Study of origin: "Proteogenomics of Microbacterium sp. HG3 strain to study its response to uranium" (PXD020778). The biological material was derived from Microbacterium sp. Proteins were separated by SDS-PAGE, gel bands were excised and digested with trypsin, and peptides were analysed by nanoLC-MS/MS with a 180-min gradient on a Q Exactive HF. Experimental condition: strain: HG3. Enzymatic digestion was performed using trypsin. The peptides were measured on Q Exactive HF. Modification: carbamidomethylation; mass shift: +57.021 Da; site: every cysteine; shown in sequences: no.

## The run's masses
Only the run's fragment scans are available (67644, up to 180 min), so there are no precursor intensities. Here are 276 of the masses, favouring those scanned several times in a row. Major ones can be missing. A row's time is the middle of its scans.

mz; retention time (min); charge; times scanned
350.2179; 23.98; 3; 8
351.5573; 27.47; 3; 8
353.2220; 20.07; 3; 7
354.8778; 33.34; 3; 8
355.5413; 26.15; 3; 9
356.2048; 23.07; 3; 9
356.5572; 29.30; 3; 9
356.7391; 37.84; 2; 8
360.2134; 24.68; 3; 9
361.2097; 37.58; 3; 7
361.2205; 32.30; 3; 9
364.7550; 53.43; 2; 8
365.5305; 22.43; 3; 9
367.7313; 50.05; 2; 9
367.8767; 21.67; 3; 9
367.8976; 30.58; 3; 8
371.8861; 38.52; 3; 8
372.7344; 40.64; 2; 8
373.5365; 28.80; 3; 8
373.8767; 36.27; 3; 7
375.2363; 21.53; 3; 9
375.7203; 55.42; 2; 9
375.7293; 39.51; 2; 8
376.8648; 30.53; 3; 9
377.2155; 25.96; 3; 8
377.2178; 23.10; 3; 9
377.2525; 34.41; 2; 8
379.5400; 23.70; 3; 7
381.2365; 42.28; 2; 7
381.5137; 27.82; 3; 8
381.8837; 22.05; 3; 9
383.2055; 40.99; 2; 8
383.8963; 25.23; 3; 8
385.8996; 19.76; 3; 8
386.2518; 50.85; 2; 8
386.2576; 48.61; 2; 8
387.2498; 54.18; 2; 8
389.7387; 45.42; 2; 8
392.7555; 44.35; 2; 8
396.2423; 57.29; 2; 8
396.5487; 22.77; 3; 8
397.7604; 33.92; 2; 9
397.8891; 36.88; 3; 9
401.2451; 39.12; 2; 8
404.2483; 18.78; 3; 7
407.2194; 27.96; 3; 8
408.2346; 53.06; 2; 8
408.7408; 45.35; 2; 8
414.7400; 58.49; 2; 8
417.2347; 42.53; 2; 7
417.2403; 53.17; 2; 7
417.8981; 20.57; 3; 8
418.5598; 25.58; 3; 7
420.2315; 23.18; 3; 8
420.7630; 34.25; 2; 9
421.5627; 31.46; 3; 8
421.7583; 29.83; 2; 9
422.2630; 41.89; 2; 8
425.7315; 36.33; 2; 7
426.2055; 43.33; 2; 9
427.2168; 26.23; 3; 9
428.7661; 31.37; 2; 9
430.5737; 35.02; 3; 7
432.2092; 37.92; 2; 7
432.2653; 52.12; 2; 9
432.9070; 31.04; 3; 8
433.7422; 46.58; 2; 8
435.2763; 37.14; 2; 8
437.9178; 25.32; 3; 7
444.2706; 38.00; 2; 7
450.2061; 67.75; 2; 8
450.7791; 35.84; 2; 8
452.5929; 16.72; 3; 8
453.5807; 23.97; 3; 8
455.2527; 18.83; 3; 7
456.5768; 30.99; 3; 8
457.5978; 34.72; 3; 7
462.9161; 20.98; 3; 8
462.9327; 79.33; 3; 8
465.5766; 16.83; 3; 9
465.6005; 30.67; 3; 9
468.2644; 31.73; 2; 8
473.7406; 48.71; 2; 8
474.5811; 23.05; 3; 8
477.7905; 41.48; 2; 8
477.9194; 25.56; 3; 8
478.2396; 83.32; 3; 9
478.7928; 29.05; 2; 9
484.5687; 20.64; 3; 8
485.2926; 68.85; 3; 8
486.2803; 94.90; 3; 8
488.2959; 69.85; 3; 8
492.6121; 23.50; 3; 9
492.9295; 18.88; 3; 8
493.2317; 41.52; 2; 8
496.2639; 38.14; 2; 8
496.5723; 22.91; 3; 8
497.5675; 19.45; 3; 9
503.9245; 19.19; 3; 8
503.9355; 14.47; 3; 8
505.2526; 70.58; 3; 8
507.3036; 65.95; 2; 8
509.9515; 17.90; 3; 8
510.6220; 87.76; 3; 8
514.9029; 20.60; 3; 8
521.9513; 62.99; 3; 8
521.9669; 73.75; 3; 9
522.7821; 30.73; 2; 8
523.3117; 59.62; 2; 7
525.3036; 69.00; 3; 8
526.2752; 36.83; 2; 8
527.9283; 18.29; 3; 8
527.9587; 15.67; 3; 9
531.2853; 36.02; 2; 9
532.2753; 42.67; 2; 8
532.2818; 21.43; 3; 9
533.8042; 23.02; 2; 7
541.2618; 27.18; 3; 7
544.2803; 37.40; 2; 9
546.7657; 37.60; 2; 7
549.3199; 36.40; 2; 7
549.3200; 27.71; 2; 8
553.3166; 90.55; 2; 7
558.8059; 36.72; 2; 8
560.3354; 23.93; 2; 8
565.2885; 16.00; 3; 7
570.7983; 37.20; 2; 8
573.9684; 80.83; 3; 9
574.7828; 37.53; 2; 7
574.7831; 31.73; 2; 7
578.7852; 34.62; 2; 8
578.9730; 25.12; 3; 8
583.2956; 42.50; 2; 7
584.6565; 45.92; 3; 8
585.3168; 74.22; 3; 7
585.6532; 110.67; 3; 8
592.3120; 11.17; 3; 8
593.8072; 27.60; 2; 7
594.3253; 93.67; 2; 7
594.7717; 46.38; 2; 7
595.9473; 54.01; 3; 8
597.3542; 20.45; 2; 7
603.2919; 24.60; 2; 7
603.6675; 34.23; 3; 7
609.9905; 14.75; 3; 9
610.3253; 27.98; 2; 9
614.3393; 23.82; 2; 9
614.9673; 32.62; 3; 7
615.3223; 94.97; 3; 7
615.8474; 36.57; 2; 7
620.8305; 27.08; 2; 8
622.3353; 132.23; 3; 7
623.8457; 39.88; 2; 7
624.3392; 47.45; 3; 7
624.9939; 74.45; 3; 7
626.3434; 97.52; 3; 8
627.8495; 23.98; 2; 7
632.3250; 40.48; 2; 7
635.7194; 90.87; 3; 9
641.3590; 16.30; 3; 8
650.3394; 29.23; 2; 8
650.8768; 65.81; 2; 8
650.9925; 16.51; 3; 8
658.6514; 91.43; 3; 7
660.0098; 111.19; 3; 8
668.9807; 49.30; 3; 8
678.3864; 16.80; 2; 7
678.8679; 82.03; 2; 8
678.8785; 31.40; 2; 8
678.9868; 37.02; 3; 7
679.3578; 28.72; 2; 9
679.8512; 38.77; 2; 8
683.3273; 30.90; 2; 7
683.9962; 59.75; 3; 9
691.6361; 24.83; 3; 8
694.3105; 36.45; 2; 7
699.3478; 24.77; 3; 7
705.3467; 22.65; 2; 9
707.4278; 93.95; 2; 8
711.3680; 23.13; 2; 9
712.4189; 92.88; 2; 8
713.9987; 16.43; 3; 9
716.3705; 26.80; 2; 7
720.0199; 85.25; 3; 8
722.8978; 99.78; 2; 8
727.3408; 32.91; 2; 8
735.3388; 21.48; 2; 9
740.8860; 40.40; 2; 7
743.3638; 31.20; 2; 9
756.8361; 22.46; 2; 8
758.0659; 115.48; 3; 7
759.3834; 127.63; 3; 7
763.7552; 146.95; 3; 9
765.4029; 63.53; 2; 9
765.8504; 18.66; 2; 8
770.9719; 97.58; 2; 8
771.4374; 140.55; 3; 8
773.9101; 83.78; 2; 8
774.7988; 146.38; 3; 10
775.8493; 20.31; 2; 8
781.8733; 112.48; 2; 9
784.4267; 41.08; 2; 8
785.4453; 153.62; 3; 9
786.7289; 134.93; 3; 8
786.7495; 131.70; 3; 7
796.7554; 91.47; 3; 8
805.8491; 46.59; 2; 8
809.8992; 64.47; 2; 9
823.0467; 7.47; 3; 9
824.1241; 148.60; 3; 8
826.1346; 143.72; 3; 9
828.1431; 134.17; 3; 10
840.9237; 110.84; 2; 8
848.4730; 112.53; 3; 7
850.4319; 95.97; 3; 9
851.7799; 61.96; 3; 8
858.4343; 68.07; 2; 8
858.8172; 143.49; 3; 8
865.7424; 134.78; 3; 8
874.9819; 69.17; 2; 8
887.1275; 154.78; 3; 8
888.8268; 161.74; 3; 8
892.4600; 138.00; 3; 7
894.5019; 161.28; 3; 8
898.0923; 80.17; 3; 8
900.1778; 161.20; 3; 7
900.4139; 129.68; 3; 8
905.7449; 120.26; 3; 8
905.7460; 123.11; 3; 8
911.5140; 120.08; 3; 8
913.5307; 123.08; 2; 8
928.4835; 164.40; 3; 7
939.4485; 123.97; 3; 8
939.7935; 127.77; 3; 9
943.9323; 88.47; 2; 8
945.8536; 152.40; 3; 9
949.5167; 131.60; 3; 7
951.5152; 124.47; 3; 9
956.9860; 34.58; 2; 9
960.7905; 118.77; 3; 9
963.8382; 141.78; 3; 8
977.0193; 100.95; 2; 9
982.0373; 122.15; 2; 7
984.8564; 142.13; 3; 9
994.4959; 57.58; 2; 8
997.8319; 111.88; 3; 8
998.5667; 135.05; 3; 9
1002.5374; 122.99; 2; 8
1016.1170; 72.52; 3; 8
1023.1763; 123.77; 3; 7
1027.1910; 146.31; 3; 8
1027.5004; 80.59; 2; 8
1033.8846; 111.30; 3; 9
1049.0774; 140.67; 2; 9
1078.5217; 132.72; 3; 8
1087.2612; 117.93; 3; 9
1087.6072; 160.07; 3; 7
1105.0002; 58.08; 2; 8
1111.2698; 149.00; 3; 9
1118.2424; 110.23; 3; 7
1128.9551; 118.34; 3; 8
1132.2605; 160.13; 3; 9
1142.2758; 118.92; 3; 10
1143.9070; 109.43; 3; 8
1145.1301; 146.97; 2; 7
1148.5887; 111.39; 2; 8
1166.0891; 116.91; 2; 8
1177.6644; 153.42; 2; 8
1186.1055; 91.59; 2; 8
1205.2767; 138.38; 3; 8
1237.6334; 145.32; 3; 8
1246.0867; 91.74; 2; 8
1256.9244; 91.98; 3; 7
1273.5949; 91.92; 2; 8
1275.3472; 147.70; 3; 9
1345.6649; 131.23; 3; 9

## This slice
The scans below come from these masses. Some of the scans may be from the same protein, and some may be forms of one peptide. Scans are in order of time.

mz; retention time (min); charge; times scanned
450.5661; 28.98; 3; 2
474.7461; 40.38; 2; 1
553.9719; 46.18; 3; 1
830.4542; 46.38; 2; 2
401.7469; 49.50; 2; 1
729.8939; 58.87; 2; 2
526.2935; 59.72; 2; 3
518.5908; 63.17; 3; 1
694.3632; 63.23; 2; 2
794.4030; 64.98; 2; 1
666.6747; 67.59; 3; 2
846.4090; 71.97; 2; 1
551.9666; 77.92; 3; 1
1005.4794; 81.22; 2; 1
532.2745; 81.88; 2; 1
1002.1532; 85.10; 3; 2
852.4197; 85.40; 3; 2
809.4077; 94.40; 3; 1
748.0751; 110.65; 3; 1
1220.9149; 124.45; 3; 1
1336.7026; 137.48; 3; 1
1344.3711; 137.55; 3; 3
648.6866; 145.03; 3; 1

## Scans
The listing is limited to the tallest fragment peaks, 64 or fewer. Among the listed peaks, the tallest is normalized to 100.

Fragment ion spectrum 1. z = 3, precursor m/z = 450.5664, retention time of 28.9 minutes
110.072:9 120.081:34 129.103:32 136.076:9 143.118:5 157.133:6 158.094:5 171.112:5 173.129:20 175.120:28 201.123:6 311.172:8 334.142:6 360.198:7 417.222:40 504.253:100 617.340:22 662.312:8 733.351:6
Interpretation: EKDFAAALSGGQR - secure, 98%
Identified fragments: 120.081 imm F, 158.094 y1-NH3, 173.129 int(LS-CO), 175.120 y1, 201.123 int(LS), 334.142 int(DFA), 360.198 y3, 417.222 y4, 504.253 y5, 617.340 y6, 662.312 b6, 733.351 b7

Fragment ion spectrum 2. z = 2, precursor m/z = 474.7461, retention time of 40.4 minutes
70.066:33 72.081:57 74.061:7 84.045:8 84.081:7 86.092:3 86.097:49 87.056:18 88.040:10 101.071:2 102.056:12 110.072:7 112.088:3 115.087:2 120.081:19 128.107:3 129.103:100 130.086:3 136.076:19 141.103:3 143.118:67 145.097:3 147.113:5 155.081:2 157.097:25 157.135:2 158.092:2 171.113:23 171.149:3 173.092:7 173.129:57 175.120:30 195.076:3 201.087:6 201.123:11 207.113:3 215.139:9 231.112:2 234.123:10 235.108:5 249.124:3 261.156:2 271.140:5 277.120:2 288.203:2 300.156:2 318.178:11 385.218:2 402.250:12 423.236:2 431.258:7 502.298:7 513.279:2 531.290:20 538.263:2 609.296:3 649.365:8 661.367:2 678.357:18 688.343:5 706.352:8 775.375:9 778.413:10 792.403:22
Interpretation: GVNFENLR - probable, 90%
Source protein: Imidazole glycerol phosphate synthase subunit HisF (hisF, A0ACD4BB62, Microbacterium maritypicum)
Identified fragments: 72.081 imm V, 84.045 imm E-H2O, 86.097 imm L/I, 87.056 imm N, 102.056 imm E, 112.088 imm R-NH3, 120.081 imm F, 129.103 a2, 157.097 b2, 158.092 y1-NH3, 175.120 y1, 249.124 int(FE-CO), 271.140 b3, 277.120 int(FE), 288.203 y2, 385.218 y3-NH3, 402.250 y3, 513.279 y4-H2O, 531.290 y4, 678.357 y5, 775.375 y6-NH3, 792.403 y6

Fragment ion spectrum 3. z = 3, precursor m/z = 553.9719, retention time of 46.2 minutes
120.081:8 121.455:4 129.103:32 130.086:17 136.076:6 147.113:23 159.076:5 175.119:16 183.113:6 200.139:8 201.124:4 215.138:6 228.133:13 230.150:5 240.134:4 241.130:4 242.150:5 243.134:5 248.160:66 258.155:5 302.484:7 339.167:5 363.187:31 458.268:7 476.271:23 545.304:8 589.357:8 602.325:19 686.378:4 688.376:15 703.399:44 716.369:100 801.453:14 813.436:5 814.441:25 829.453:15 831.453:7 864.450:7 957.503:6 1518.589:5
Interpretation: TRISSGNLQNLIDTK - secure, 99%
Identified fragments: 129.103 y1-H2O, 130.086 y1-NH3, 147.113 y1, 183.113 int(IS-H2O), 200.139 int(NL-CO), 201.124 int(IS), 228.133 int(NL), 230.150 y2-H2O, 241.130 b2-NH3, 242.150 int(LQ), 248.160 y2, 258.155 b2, 363.187 y3, 458.268 b4, 476.271 y4, 545.304 b5, 589.357 y5, 602.325 b6, 686.378 y6-NH3, 688.376 a7, 703.399 y6, 716.369 b7, 801.453 a8, 829.453 b8, 831.453 y7, 957.503 b9

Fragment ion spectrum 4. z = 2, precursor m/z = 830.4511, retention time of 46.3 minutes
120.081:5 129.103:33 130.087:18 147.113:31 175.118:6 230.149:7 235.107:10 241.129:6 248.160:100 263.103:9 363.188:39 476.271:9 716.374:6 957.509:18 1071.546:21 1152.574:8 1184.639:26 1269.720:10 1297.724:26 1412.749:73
Same neutral mass as scan 3, in a different charge state and at about the same time. The peaks in common include scan 3's b7, b9, y1, y2, y3 and y4.
Interpretation: TRISSGNLQNLIDTK - probable, 90%
Identified fragments: 129.103 y1-H2O, 130.087 y1-NH3, 147.113 y1, 230.149 y2-H2O, 241.129 b2-NH3, 248.160 y2, 363.188 y3, 476.271 y4, 716.374 b7, 957.509 b9, 1071.546 b10, 1184.639 b11, 1269.720 a12, 1297.724 b12, 1412.749 b13

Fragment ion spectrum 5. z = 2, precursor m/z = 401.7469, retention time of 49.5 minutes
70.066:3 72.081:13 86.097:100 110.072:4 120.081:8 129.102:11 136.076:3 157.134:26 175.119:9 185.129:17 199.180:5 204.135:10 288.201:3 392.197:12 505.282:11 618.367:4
Interpretation: LAIIGMGK - secure, 99%
Identified fragments: 86.097 imm L/I, 129.102 y1-H2O, 157.134 a2, 185.129 b2, 204.135 y2, 392.197 y4, 505.282 y5, 618.367 y6

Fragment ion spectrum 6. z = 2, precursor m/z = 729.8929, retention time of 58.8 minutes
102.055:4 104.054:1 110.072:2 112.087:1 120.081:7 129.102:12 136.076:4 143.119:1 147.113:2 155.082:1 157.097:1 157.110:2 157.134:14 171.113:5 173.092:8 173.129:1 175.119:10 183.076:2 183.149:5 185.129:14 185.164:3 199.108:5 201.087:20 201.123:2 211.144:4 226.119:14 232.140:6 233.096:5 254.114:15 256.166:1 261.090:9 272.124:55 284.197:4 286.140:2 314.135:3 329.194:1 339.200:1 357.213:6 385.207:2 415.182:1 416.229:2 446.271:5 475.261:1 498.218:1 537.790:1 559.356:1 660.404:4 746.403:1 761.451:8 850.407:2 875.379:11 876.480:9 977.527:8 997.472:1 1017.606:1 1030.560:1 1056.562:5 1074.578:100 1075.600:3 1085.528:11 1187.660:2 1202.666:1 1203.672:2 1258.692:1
Interpretation: EAALPTDTTITIGR - secure, 99%
Source protein: DUF2662 domain-containing protein (F6W70_16695, A0AAD3X210, Microbacterium maritypicum)
Identified fragments: 102.055 a1, 112.087 imm R-NH3, 143.119 int(IG-CO), 157.110 y1-H2O, 157.134 int(AL-CO), 171.113 int(IG), 173.092 a2, 175.119 y1, 183.076 b2-H2O, 183.149 int(LP-CO), 185.129 int(AL), 199.108 int(PT), 201.087 b2, 211.144 int(LP), 232.140 y2, 254.114 b3-H2O, 256.166 int(AAL), 272.124 b3, 314.135 int(PTD), 357.213 a4, 385.207 b4, 415.182 int(PTDT), 446.271 y4, 537.790 y10^2, 559.356 y5, 660.404 y6, 761.451 y7, 876.480 y8, 977.527 y9, 1056.562 y10-H2O, 1074.578 y10, 1187.660 y11, 1258.692 y12

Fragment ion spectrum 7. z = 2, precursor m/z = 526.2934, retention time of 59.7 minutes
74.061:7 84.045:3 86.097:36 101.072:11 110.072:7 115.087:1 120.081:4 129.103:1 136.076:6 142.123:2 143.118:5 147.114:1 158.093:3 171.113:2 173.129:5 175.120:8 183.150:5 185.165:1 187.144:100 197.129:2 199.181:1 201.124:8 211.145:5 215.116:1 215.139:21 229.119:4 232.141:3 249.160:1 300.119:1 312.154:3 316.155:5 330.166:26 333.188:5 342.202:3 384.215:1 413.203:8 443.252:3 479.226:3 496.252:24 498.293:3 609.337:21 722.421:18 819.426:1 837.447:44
Interpretation: TLDLIYTGR - secure, 99%
Source protein: Enoyl-CoA hydratase (MLI01_12860, A0A4Y4B3Q5, Microbacterium maritypicum)
Identified fragments: 74.061 a1, 86.097 imm L/I, 136.076 imm Y, 158.093 y1-NH3, 175.120 y1, 187.144 a2, 197.129 b2-H2O, 201.124 int(LD-CO), 215.116 y2-NH3, 215.139 b2, 229.119 int(LD), 232.141 y2, 312.154 b3-H2O, 330.166 b3, 333.188 y3, 342.202 int(LDL), 443.252 b4, 479.226 y4-NH3, 496.252 y4, 609.337 y5, 722.421 y6, 837.447 y7

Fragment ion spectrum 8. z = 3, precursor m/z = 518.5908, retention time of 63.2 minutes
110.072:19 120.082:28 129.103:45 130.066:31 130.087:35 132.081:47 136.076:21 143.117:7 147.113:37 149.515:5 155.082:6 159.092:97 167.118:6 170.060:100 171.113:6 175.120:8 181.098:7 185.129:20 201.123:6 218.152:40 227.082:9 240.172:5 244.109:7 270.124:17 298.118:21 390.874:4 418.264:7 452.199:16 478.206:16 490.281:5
Interpretation: no confident match

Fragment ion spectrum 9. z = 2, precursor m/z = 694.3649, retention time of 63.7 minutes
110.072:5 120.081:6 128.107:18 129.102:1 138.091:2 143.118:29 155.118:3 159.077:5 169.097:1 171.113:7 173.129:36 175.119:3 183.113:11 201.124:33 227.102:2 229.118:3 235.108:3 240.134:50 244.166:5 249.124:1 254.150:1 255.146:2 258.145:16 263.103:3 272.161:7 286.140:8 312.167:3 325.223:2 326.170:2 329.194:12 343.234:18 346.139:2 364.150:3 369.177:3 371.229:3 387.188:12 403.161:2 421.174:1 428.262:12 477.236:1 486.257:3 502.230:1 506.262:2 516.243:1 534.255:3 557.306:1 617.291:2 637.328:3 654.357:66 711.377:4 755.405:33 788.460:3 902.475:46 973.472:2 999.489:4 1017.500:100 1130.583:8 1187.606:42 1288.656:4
Interpretation: VTGIDFTPEVGPR - secure, 99%
Identified fragments: 120.081 imm F, 143.118 int(GI-CO), 159.077 int(TG), 171.113 int(GI), 173.129 a2, 175.119 y1, 183.113 b2-H2O, 201.124 b2, 227.102 int(PE), 229.118 int(ID), 235.108 int(DF-CO), 240.134 b3-H2O, 249.124 int(FT), 254.150 int(VGP), 255.146 y2-NH3, 258.145 b3, 263.103 int(DF), 272.161 int(TGI), 286.140 int(GID), 312.167 y3-NH3, 326.170 int(PEV), 329.194 y3, 343.234 a4, 346.139 int(DFT-H2O), 364.150 int(DFT), 371.229 b4, 387.188 int(TGID), 428.262 y4, 477.236 int(IDFT), 486.257 b5, 557.306 y5, 637.328 y6-NH3, 654.357 y6, 755.405 y7, 902.475 y8, 999.489 y9-H2O, 1017.500 y9, 1130.583 y10, 1187.606 y11, 1288.656 y12

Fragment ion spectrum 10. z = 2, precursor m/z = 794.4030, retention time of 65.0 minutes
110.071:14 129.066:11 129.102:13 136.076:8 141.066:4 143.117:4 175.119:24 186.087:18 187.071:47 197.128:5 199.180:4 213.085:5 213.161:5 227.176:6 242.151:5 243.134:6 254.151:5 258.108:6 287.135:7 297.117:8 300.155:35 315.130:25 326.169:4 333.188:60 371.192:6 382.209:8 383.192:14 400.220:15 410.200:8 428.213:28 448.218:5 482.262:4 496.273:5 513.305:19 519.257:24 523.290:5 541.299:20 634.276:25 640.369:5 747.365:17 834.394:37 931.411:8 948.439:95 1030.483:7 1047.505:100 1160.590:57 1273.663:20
Interpretation: GAGELLVNSIDADGTR - secure, 99%
Source protein: Imidazole glycerol phosphate synthase subunit HisF (hisF, A0ACD4BB62, Microbacterium maritypicum)
Identified fragments: 129.066 b2, 175.119 y1, 186.087 b3, 187.071 int(GE), 199.180 int(LL-CO), 213.161 int(LV), 227.176 int(LL), 243.134 int(EL), 258.108 int(AGE), 287.135 a4, 297.117 b4-H2O, 300.155 int(GEL), 315.130 b4, 333.188 y3, 371.192 int(AGEL), 400.220 a5, 410.200 b5-H2O, 428.213 b5, 448.218 y4, 513.305 a6, 519.257 y5, 523.290 b6-H2O, 541.299 b6, 634.276 y6, 640.369 b7, 747.365 y7, 834.394 y8, 931.411 y9-NH3, 948.439 y9, 1030.483 y10-NH3, 1047.505 y10, 1160.590 y11, 1273.663 y12

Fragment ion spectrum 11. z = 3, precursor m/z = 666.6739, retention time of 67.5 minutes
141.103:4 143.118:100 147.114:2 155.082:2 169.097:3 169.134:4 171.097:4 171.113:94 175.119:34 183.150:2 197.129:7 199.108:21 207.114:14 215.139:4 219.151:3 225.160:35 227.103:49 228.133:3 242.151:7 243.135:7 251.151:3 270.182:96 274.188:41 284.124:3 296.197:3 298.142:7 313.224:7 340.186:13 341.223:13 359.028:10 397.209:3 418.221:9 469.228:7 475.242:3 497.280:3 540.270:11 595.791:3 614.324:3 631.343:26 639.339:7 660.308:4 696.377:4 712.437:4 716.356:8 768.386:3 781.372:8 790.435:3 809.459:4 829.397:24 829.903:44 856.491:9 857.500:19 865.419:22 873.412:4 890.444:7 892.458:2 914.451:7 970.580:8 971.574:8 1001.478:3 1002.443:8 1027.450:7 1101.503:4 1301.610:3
Interpretation: GLVAPEIEAVESGDGRGWR - probable, 90%
Identified fragments: 141.103 int(AP-CO), 143.118 a2, 169.097 int(AP), 171.113 b2, 175.119 y1, 199.108 int(PE-CO), 215.139 int(EI-CO), 227.103 int(PE), 243.135 int(EI), 270.182 b3, 298.142 int(APE), 313.224 a4, 340.186 int(PEI), 341.223 b4, 397.209 int(VAPE), 418.221 y3, 469.228 int(PEIE), 540.270 int(PEIEA), 614.324 y5-NH3, 631.343 y5, 639.339 int(PEIEAV), 716.356 y13^2, 829.397 y15^2, 829.903 y15^2+i, 914.451 y17^2, 1002.443 y9-NH3, 1101.503 y10-NH3

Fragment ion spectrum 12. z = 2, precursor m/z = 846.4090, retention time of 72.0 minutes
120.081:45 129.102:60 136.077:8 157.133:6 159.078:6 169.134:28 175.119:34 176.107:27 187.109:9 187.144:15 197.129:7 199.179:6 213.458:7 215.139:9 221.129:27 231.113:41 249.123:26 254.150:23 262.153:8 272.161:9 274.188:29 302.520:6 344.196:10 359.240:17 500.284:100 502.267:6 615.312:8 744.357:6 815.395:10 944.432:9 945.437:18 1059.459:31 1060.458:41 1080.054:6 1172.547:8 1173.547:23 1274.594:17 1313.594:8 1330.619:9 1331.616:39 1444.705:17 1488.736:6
Interpretation: FTLGTLDEAEDPEVR - secure, 99%
Source protein: DUF2156 domain-containing protein (PWF71_13900, A0AAJ5V922, Microbacterium maritypicum)
Identified fragments: 120.081 imm F, 159.078 int(GT), 175.119 y1, 187.144 int(TL-CO), 197.129 int(TL-H2O), 215.139 int(TL), 221.129 a2, 231.113 b2-H2O, 249.123 b2, 254.150 int(TLG-H2O), 272.161 int(TLG), 274.188 y2, 344.196 b3-H2O, 500.284 y4, 502.267 b5-H2O, 615.312 y5, 744.357 y6, 815.395 y7, 944.432 y8, 1059.459 y9, 1060.458 y9+i, 1172.547 y10, 1313.594 y12-NH3, 1330.619 y12

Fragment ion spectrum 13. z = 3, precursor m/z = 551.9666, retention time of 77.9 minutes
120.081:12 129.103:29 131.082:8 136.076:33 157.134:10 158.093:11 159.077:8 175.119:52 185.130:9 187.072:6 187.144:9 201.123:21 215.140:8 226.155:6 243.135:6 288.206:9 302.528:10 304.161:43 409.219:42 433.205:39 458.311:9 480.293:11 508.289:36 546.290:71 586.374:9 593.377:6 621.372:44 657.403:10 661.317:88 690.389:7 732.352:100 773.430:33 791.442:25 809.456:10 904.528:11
Interpretation: SALHVLSTLADLEER - secure, 99%
Identified fragments: 131.082 a2, 157.134 int(AL-CO), 158.093 y1-NH3, 159.077 b2, 175.119 y1, 185.130 int(AL), 187.072 int(AD), 187.144 int(TL-CO), 201.123 int(LS), 215.140 int(TL), 243.135 int(LE), 304.161 y2, 409.219 b4, 433.205 y3, 480.293 a5, 508.289 b5, 546.290 y4, 593.377 a6, 621.372 b6, 661.317 y5, 690.389 b7-H2O, 732.352 y6, 791.442 b8-H2O, 809.456 b8, 904.528 b9-H2O

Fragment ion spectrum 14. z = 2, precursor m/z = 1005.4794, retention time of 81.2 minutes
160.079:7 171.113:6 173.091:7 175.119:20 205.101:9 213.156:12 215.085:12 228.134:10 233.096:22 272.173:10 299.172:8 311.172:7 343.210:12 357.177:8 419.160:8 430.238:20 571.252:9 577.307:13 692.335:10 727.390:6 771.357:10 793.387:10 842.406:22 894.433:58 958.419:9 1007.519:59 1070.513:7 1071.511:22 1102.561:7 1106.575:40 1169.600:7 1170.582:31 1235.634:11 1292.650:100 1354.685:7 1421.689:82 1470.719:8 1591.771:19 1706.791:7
Interpretation: MTADGLEGEVITTDFSPAR - secure, 99%
Identified fragments: 171.113 int(GL), 173.091 int(TA), 175.119 y1, 205.101 a2, 215.085 b2-H2O, 233.096 b2, 343.210 y3, 357.177 int(ADGL), 419.160 b4, 430.238 y4, 571.252 b6-H2O, 577.307 y5, 692.335 y6, 793.387 y7, 894.433 y8, 1007.519 y9, 1106.575 y10, 1235.634 y11, 1292.650 y12, 1421.689 y13, 1591.771 y15, 1706.791 y16
Likely interfering peptide: GAVAAGLDAIVIDAPEGSEPR (2+), giving 228.134 b3, 272.173 y2, 299.172 b4, 842.406 y8, 1070.513 y10

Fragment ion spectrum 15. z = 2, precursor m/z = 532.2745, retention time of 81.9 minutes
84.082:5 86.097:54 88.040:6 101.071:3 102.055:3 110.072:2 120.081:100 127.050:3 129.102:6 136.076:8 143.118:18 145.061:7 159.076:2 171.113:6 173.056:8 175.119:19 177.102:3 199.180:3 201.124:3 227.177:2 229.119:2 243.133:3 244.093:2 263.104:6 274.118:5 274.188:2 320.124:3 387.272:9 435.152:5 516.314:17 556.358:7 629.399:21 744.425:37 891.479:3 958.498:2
Interpretation: DGFDLELVR - secure, 99%
Source protein: Imidazole glycerol phosphate synthase subunit HisF (hisF, A0ACD4BB62, Microbacterium maritypicum)
Identified fragments: 86.097 imm L/I, 88.040 a1, 102.055 imm E, 120.081 imm F, 145.061 a2, 173.056 b2, 175.119 y1, 201.124 int(DL-CO), 229.119 int(DL), 243.133 int(LE), 263.104 int(FD), 274.188 y2, 320.124 b3, 387.272 y3, 435.152 b4, 516.314 y4, 629.399 y5, 744.425 y6

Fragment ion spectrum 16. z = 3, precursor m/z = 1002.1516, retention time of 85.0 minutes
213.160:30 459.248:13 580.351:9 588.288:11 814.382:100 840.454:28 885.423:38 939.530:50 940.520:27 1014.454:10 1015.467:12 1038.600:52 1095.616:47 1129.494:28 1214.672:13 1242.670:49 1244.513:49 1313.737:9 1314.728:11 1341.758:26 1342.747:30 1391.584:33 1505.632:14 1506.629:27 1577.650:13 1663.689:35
Interpretation: VILDRNEVVGFVSANFDDEAPEEHFR - secure, 99%
Identified fragments: 213.160 b2, 459.248 y3, 580.351 b5-NH3, 588.288 y4, 814.382 y6, 840.454 b7, 885.423 y7, 939.530 b8, 1014.454 y8, 1038.600 b9, 1095.616 b10, 1129.494 y9, 1242.670 b11, 1244.513 y10, 1341.758 b12, 1391.584 y11, 1505.632 y12, 1663.689 y14

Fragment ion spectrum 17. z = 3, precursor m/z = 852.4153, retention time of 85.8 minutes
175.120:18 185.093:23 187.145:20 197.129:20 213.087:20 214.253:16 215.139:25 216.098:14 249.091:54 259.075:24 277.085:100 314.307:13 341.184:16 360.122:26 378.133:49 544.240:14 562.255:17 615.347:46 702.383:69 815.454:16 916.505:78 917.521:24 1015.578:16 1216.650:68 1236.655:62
Interpretation: M[Oxidation]ETLASQFEDAVSNVTISPDKQK at M+1 - probable, 85% or M[Oxidation]ETLASQ[Deamidated]FEDAVSNVTISPDKQK - outside chance, 5%
The 1 Da shift has two readings: isotope or deamidation.
Identified fragments (top candidate): 185.093 int(SP), 187.145 int(TL-CO), 197.129 int(TL-H2O), 213.087 b2-CH4SO, 215.139 int(TL), 216.098 int(SQ), 249.091 a2, 259.075 b2-H2O, 277.085 b2, 341.184 int(PDK), 360.122 b3-H2O, 378.133 b3, 544.240 b5-H2O, 562.255 b5, 615.347 y5, 702.383 y6, 815.454 y7, 916.505 y8, 1015.578 y9, 1216.650 y11

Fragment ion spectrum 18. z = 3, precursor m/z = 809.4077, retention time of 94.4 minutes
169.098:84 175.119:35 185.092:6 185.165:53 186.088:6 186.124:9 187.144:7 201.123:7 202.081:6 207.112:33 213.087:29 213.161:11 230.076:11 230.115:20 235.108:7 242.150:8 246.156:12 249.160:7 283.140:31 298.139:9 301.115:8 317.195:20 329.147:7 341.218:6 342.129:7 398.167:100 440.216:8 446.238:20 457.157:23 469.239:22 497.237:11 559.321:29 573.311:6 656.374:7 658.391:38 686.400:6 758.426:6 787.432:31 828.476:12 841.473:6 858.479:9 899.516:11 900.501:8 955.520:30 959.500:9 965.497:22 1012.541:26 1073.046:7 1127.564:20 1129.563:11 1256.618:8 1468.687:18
Interpretation: PANDVMADETDRIVAAALQVNGR - probable, 90%
Source protein: Lrp/AsnC family transcriptional regulator (NMQ05_18085, A0ACD4B682, Microbacterium maritypicum)
Identified fragments: 169.098 b2, 175.119 y1, 242.150 int(VAA), 283.140 b3, 301.115 int(AND), 329.147 int(NDV), 341.218 int(LQV), 398.167 b4, 469.239 a5, 497.237 b5, 573.311 y5, 686.400 y6, 828.476 y8, 899.516 y9, 965.497 y18^2, 1129.563 y21^2

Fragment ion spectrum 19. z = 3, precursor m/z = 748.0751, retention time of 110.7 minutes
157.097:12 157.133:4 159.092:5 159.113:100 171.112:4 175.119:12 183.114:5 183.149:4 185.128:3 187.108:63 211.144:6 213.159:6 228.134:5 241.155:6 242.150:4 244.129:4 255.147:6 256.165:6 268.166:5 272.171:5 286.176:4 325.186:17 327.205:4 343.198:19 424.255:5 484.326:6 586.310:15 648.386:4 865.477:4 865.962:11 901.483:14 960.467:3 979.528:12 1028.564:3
Interpretation: SVVGVAGDLFAALRGESEVLPR - probable, 90%
Identified fragments: 157.097 int(VG), 157.133 int(AL-CO), 159.113 a2, 171.112 int(VA), 175.119 y1, 183.149 int(LP-CO), 185.128 int(AL), 187.108 b2, 211.144 int(LP), 213.159 int(VL), 228.134 int(GVA), 255.147 y2-NH3, 256.165 int(VVG), 268.166 b3-H2O, 272.171 y2, 286.176 b3, 325.186 b4-H2O, 327.205 int(VGVA), 343.198 b4, 424.255 b5-H2O, 484.326 y4, 1028.564 y20^2

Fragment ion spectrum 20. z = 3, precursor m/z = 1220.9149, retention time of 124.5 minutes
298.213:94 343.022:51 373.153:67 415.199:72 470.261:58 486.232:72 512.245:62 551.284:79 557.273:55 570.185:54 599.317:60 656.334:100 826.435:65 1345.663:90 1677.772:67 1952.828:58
Interpretation: LALWDAVGIENAAQAALCDTDDYREGFAAFQEK at M+2 - uncertain, 55%
Source protein: Enoyl-CoA hydratase (MLI01_12860, A0A4Y4B3Q5, Microbacterium maritypicum), if the peptide is right
Identified fragments: 298.213 b3, 373.153 int(WDA), 415.199 int(LWD), 486.232 int(ALWD), 551.284 y4, 599.317 b5, 826.435 b8, 1345.663 y11

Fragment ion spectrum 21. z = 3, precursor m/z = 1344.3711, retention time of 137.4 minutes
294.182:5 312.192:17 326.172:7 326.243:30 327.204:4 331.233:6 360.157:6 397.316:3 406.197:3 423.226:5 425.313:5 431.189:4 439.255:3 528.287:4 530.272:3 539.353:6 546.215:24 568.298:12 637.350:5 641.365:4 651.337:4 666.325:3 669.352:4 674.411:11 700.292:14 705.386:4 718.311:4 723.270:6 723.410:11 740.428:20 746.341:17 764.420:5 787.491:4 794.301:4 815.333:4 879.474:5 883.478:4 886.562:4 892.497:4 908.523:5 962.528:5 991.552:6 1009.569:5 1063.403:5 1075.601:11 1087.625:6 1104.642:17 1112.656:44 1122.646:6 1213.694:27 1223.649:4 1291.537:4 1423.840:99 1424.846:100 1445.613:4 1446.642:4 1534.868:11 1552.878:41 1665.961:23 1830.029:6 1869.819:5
Interpretation: VILVNSNPATIM[Oxidation]TDPDFADATYIEPITPEVIETIIAK - probable, 90%
Identified fragments: 294.182 int(PIT-H2O), 312.192 int(PIT), 326.172 int(PEV), 326.243 b3, 327.204 int(LVN), 331.233 y3, 360.157 int(PDF), 397.316 a4, 406.197 int(YIE), 425.313 b4, 431.189 int(PDFA), 439.255 int(PEVI), 539.353 b5, 546.215 int(PDFAD), 568.298 int(PEVIE), 637.350 int(PITPEV), 674.411 y6, 723.410 b7-NH3, 740.428 b7, 787.491 y7, 886.562 y8, 908.523 b9, 991.552 b10-H2O, 1009.569 b10, 1104.642 b11-H2O, 1112.656 y10, 1122.646 b11, 1213.694 y11, 1423.840 y13, 1424.846 y13+i, 1534.868 y14-H2O, 1552.878 y14, 1665.961 y15

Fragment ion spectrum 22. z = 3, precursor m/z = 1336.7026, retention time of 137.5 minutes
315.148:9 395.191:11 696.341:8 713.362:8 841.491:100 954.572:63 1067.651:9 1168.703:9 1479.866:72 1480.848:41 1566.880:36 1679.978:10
Interpretation: WQLEGVTVIDPATTWIDDDATLSPDVTILPNTQILR at M+1 - probable, 90%
Identified fragments: 315.148 b2, 696.341 b6-NH3, 713.362 b6, 841.491 y7, 954.572 y8, 1067.651 y9, 1168.703 y10, 1479.866 y13, 1566.880 y14, 1679.978 y15

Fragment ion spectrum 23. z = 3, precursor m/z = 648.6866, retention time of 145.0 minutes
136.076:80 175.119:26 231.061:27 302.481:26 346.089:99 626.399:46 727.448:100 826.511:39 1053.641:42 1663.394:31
Interpretation: DDDVLGYLGGLVTPLLQR - probable, 90%
Source protein: Enoyl-CoA hydratase (MLI01_12860, A0A4Y4B3Q5, Microbacterium maritypicum)
Identified fragments: 136.076 imm Y, 175.119 y1, 231.061 b2, 346.089 b3, 626.399 y5, 727.448 y6, 826.511 y7, 1053.641 y10

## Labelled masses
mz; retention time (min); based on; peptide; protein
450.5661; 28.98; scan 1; EKDFAAALSGGQR; -
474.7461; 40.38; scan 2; GVNFENLR; hisF
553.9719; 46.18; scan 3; TRISSGNLQNLIDTK; -
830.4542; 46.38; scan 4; TRISSGNLQNLIDTK; -
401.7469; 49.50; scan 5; LAIIGMGK; -
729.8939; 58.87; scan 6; EAALPTDTTITIGR; DUF2662 domain-containing protein (A0AAD3X210)
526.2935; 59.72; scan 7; TLDLIYTGR; Enoyl-CoA hydratase (A0A4Y4B3Q5)
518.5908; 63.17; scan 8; no label; -
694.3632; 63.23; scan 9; VTGIDFTPEVGPR; -
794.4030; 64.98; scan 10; GAGELLVNSIDADGTR; hisF
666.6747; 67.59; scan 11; GLVAPEIEAVESGDGRGWR; -
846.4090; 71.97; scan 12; FTLGTLDEAEDPEVR; DUF2156 domain-containing protein (A0AAJ5V922)
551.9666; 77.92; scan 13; SALHVLSTLADLEER; -
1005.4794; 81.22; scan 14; MTADGLEGEVITTDFSPAR; -
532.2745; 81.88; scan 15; DGFDLELVR; hisF
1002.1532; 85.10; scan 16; VILDRNEVVGFVSANFDDEAPEEHFR; -
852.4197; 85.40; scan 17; M[Oxidation]ETLASQFEDAVSNVTISPDKQK at M+1; -
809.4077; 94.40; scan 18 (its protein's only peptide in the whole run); PANDVMADETDRIVAAALQVNGR; Lrp/AsnC family transcriptional regulator (A0ACD4B682) (rests on one peptide)
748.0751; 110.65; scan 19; SVVGVAGDLFAALRGESEVLPR; -
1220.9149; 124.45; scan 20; LALWDAVGIENAAQAALCDTDDYREGFAAFQEK at M+2 (uncertain); Enoyl-CoA hydratase (A0A4Y4B3Q5), if the peptide is right
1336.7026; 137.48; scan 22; WQLEGVTVIDPATTWIDDDATLSPDVTILPNTQILR at M+1; -
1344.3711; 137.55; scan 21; VILVNSNPATIM[Oxidation]TDPDFADATYIEPITPEVIETIIAK; -
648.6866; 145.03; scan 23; DDDVLGYLGGLVTPLLQR; Enoyl-CoA hydratase (A0A4Y4B3Q5)

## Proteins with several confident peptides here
- Scans 2, 10 and 15: 3 peptides of Imidazole glycerol phosphate synthase subunit HisF (hisF, A0ACD4BB62, Microbacterium maritypicum). These scans cover residues 21-28 and 168-192 of its 253 residues.
- Scans 7 and 23: 2 peptides of Enoyl-CoA hydratase (MLI01_12860, A0A4Y4B3Q5, Microbacterium maritypicum). These scans cover residues 69-86 and 152-160 of its 256 residues. Scan 20 may belong here too.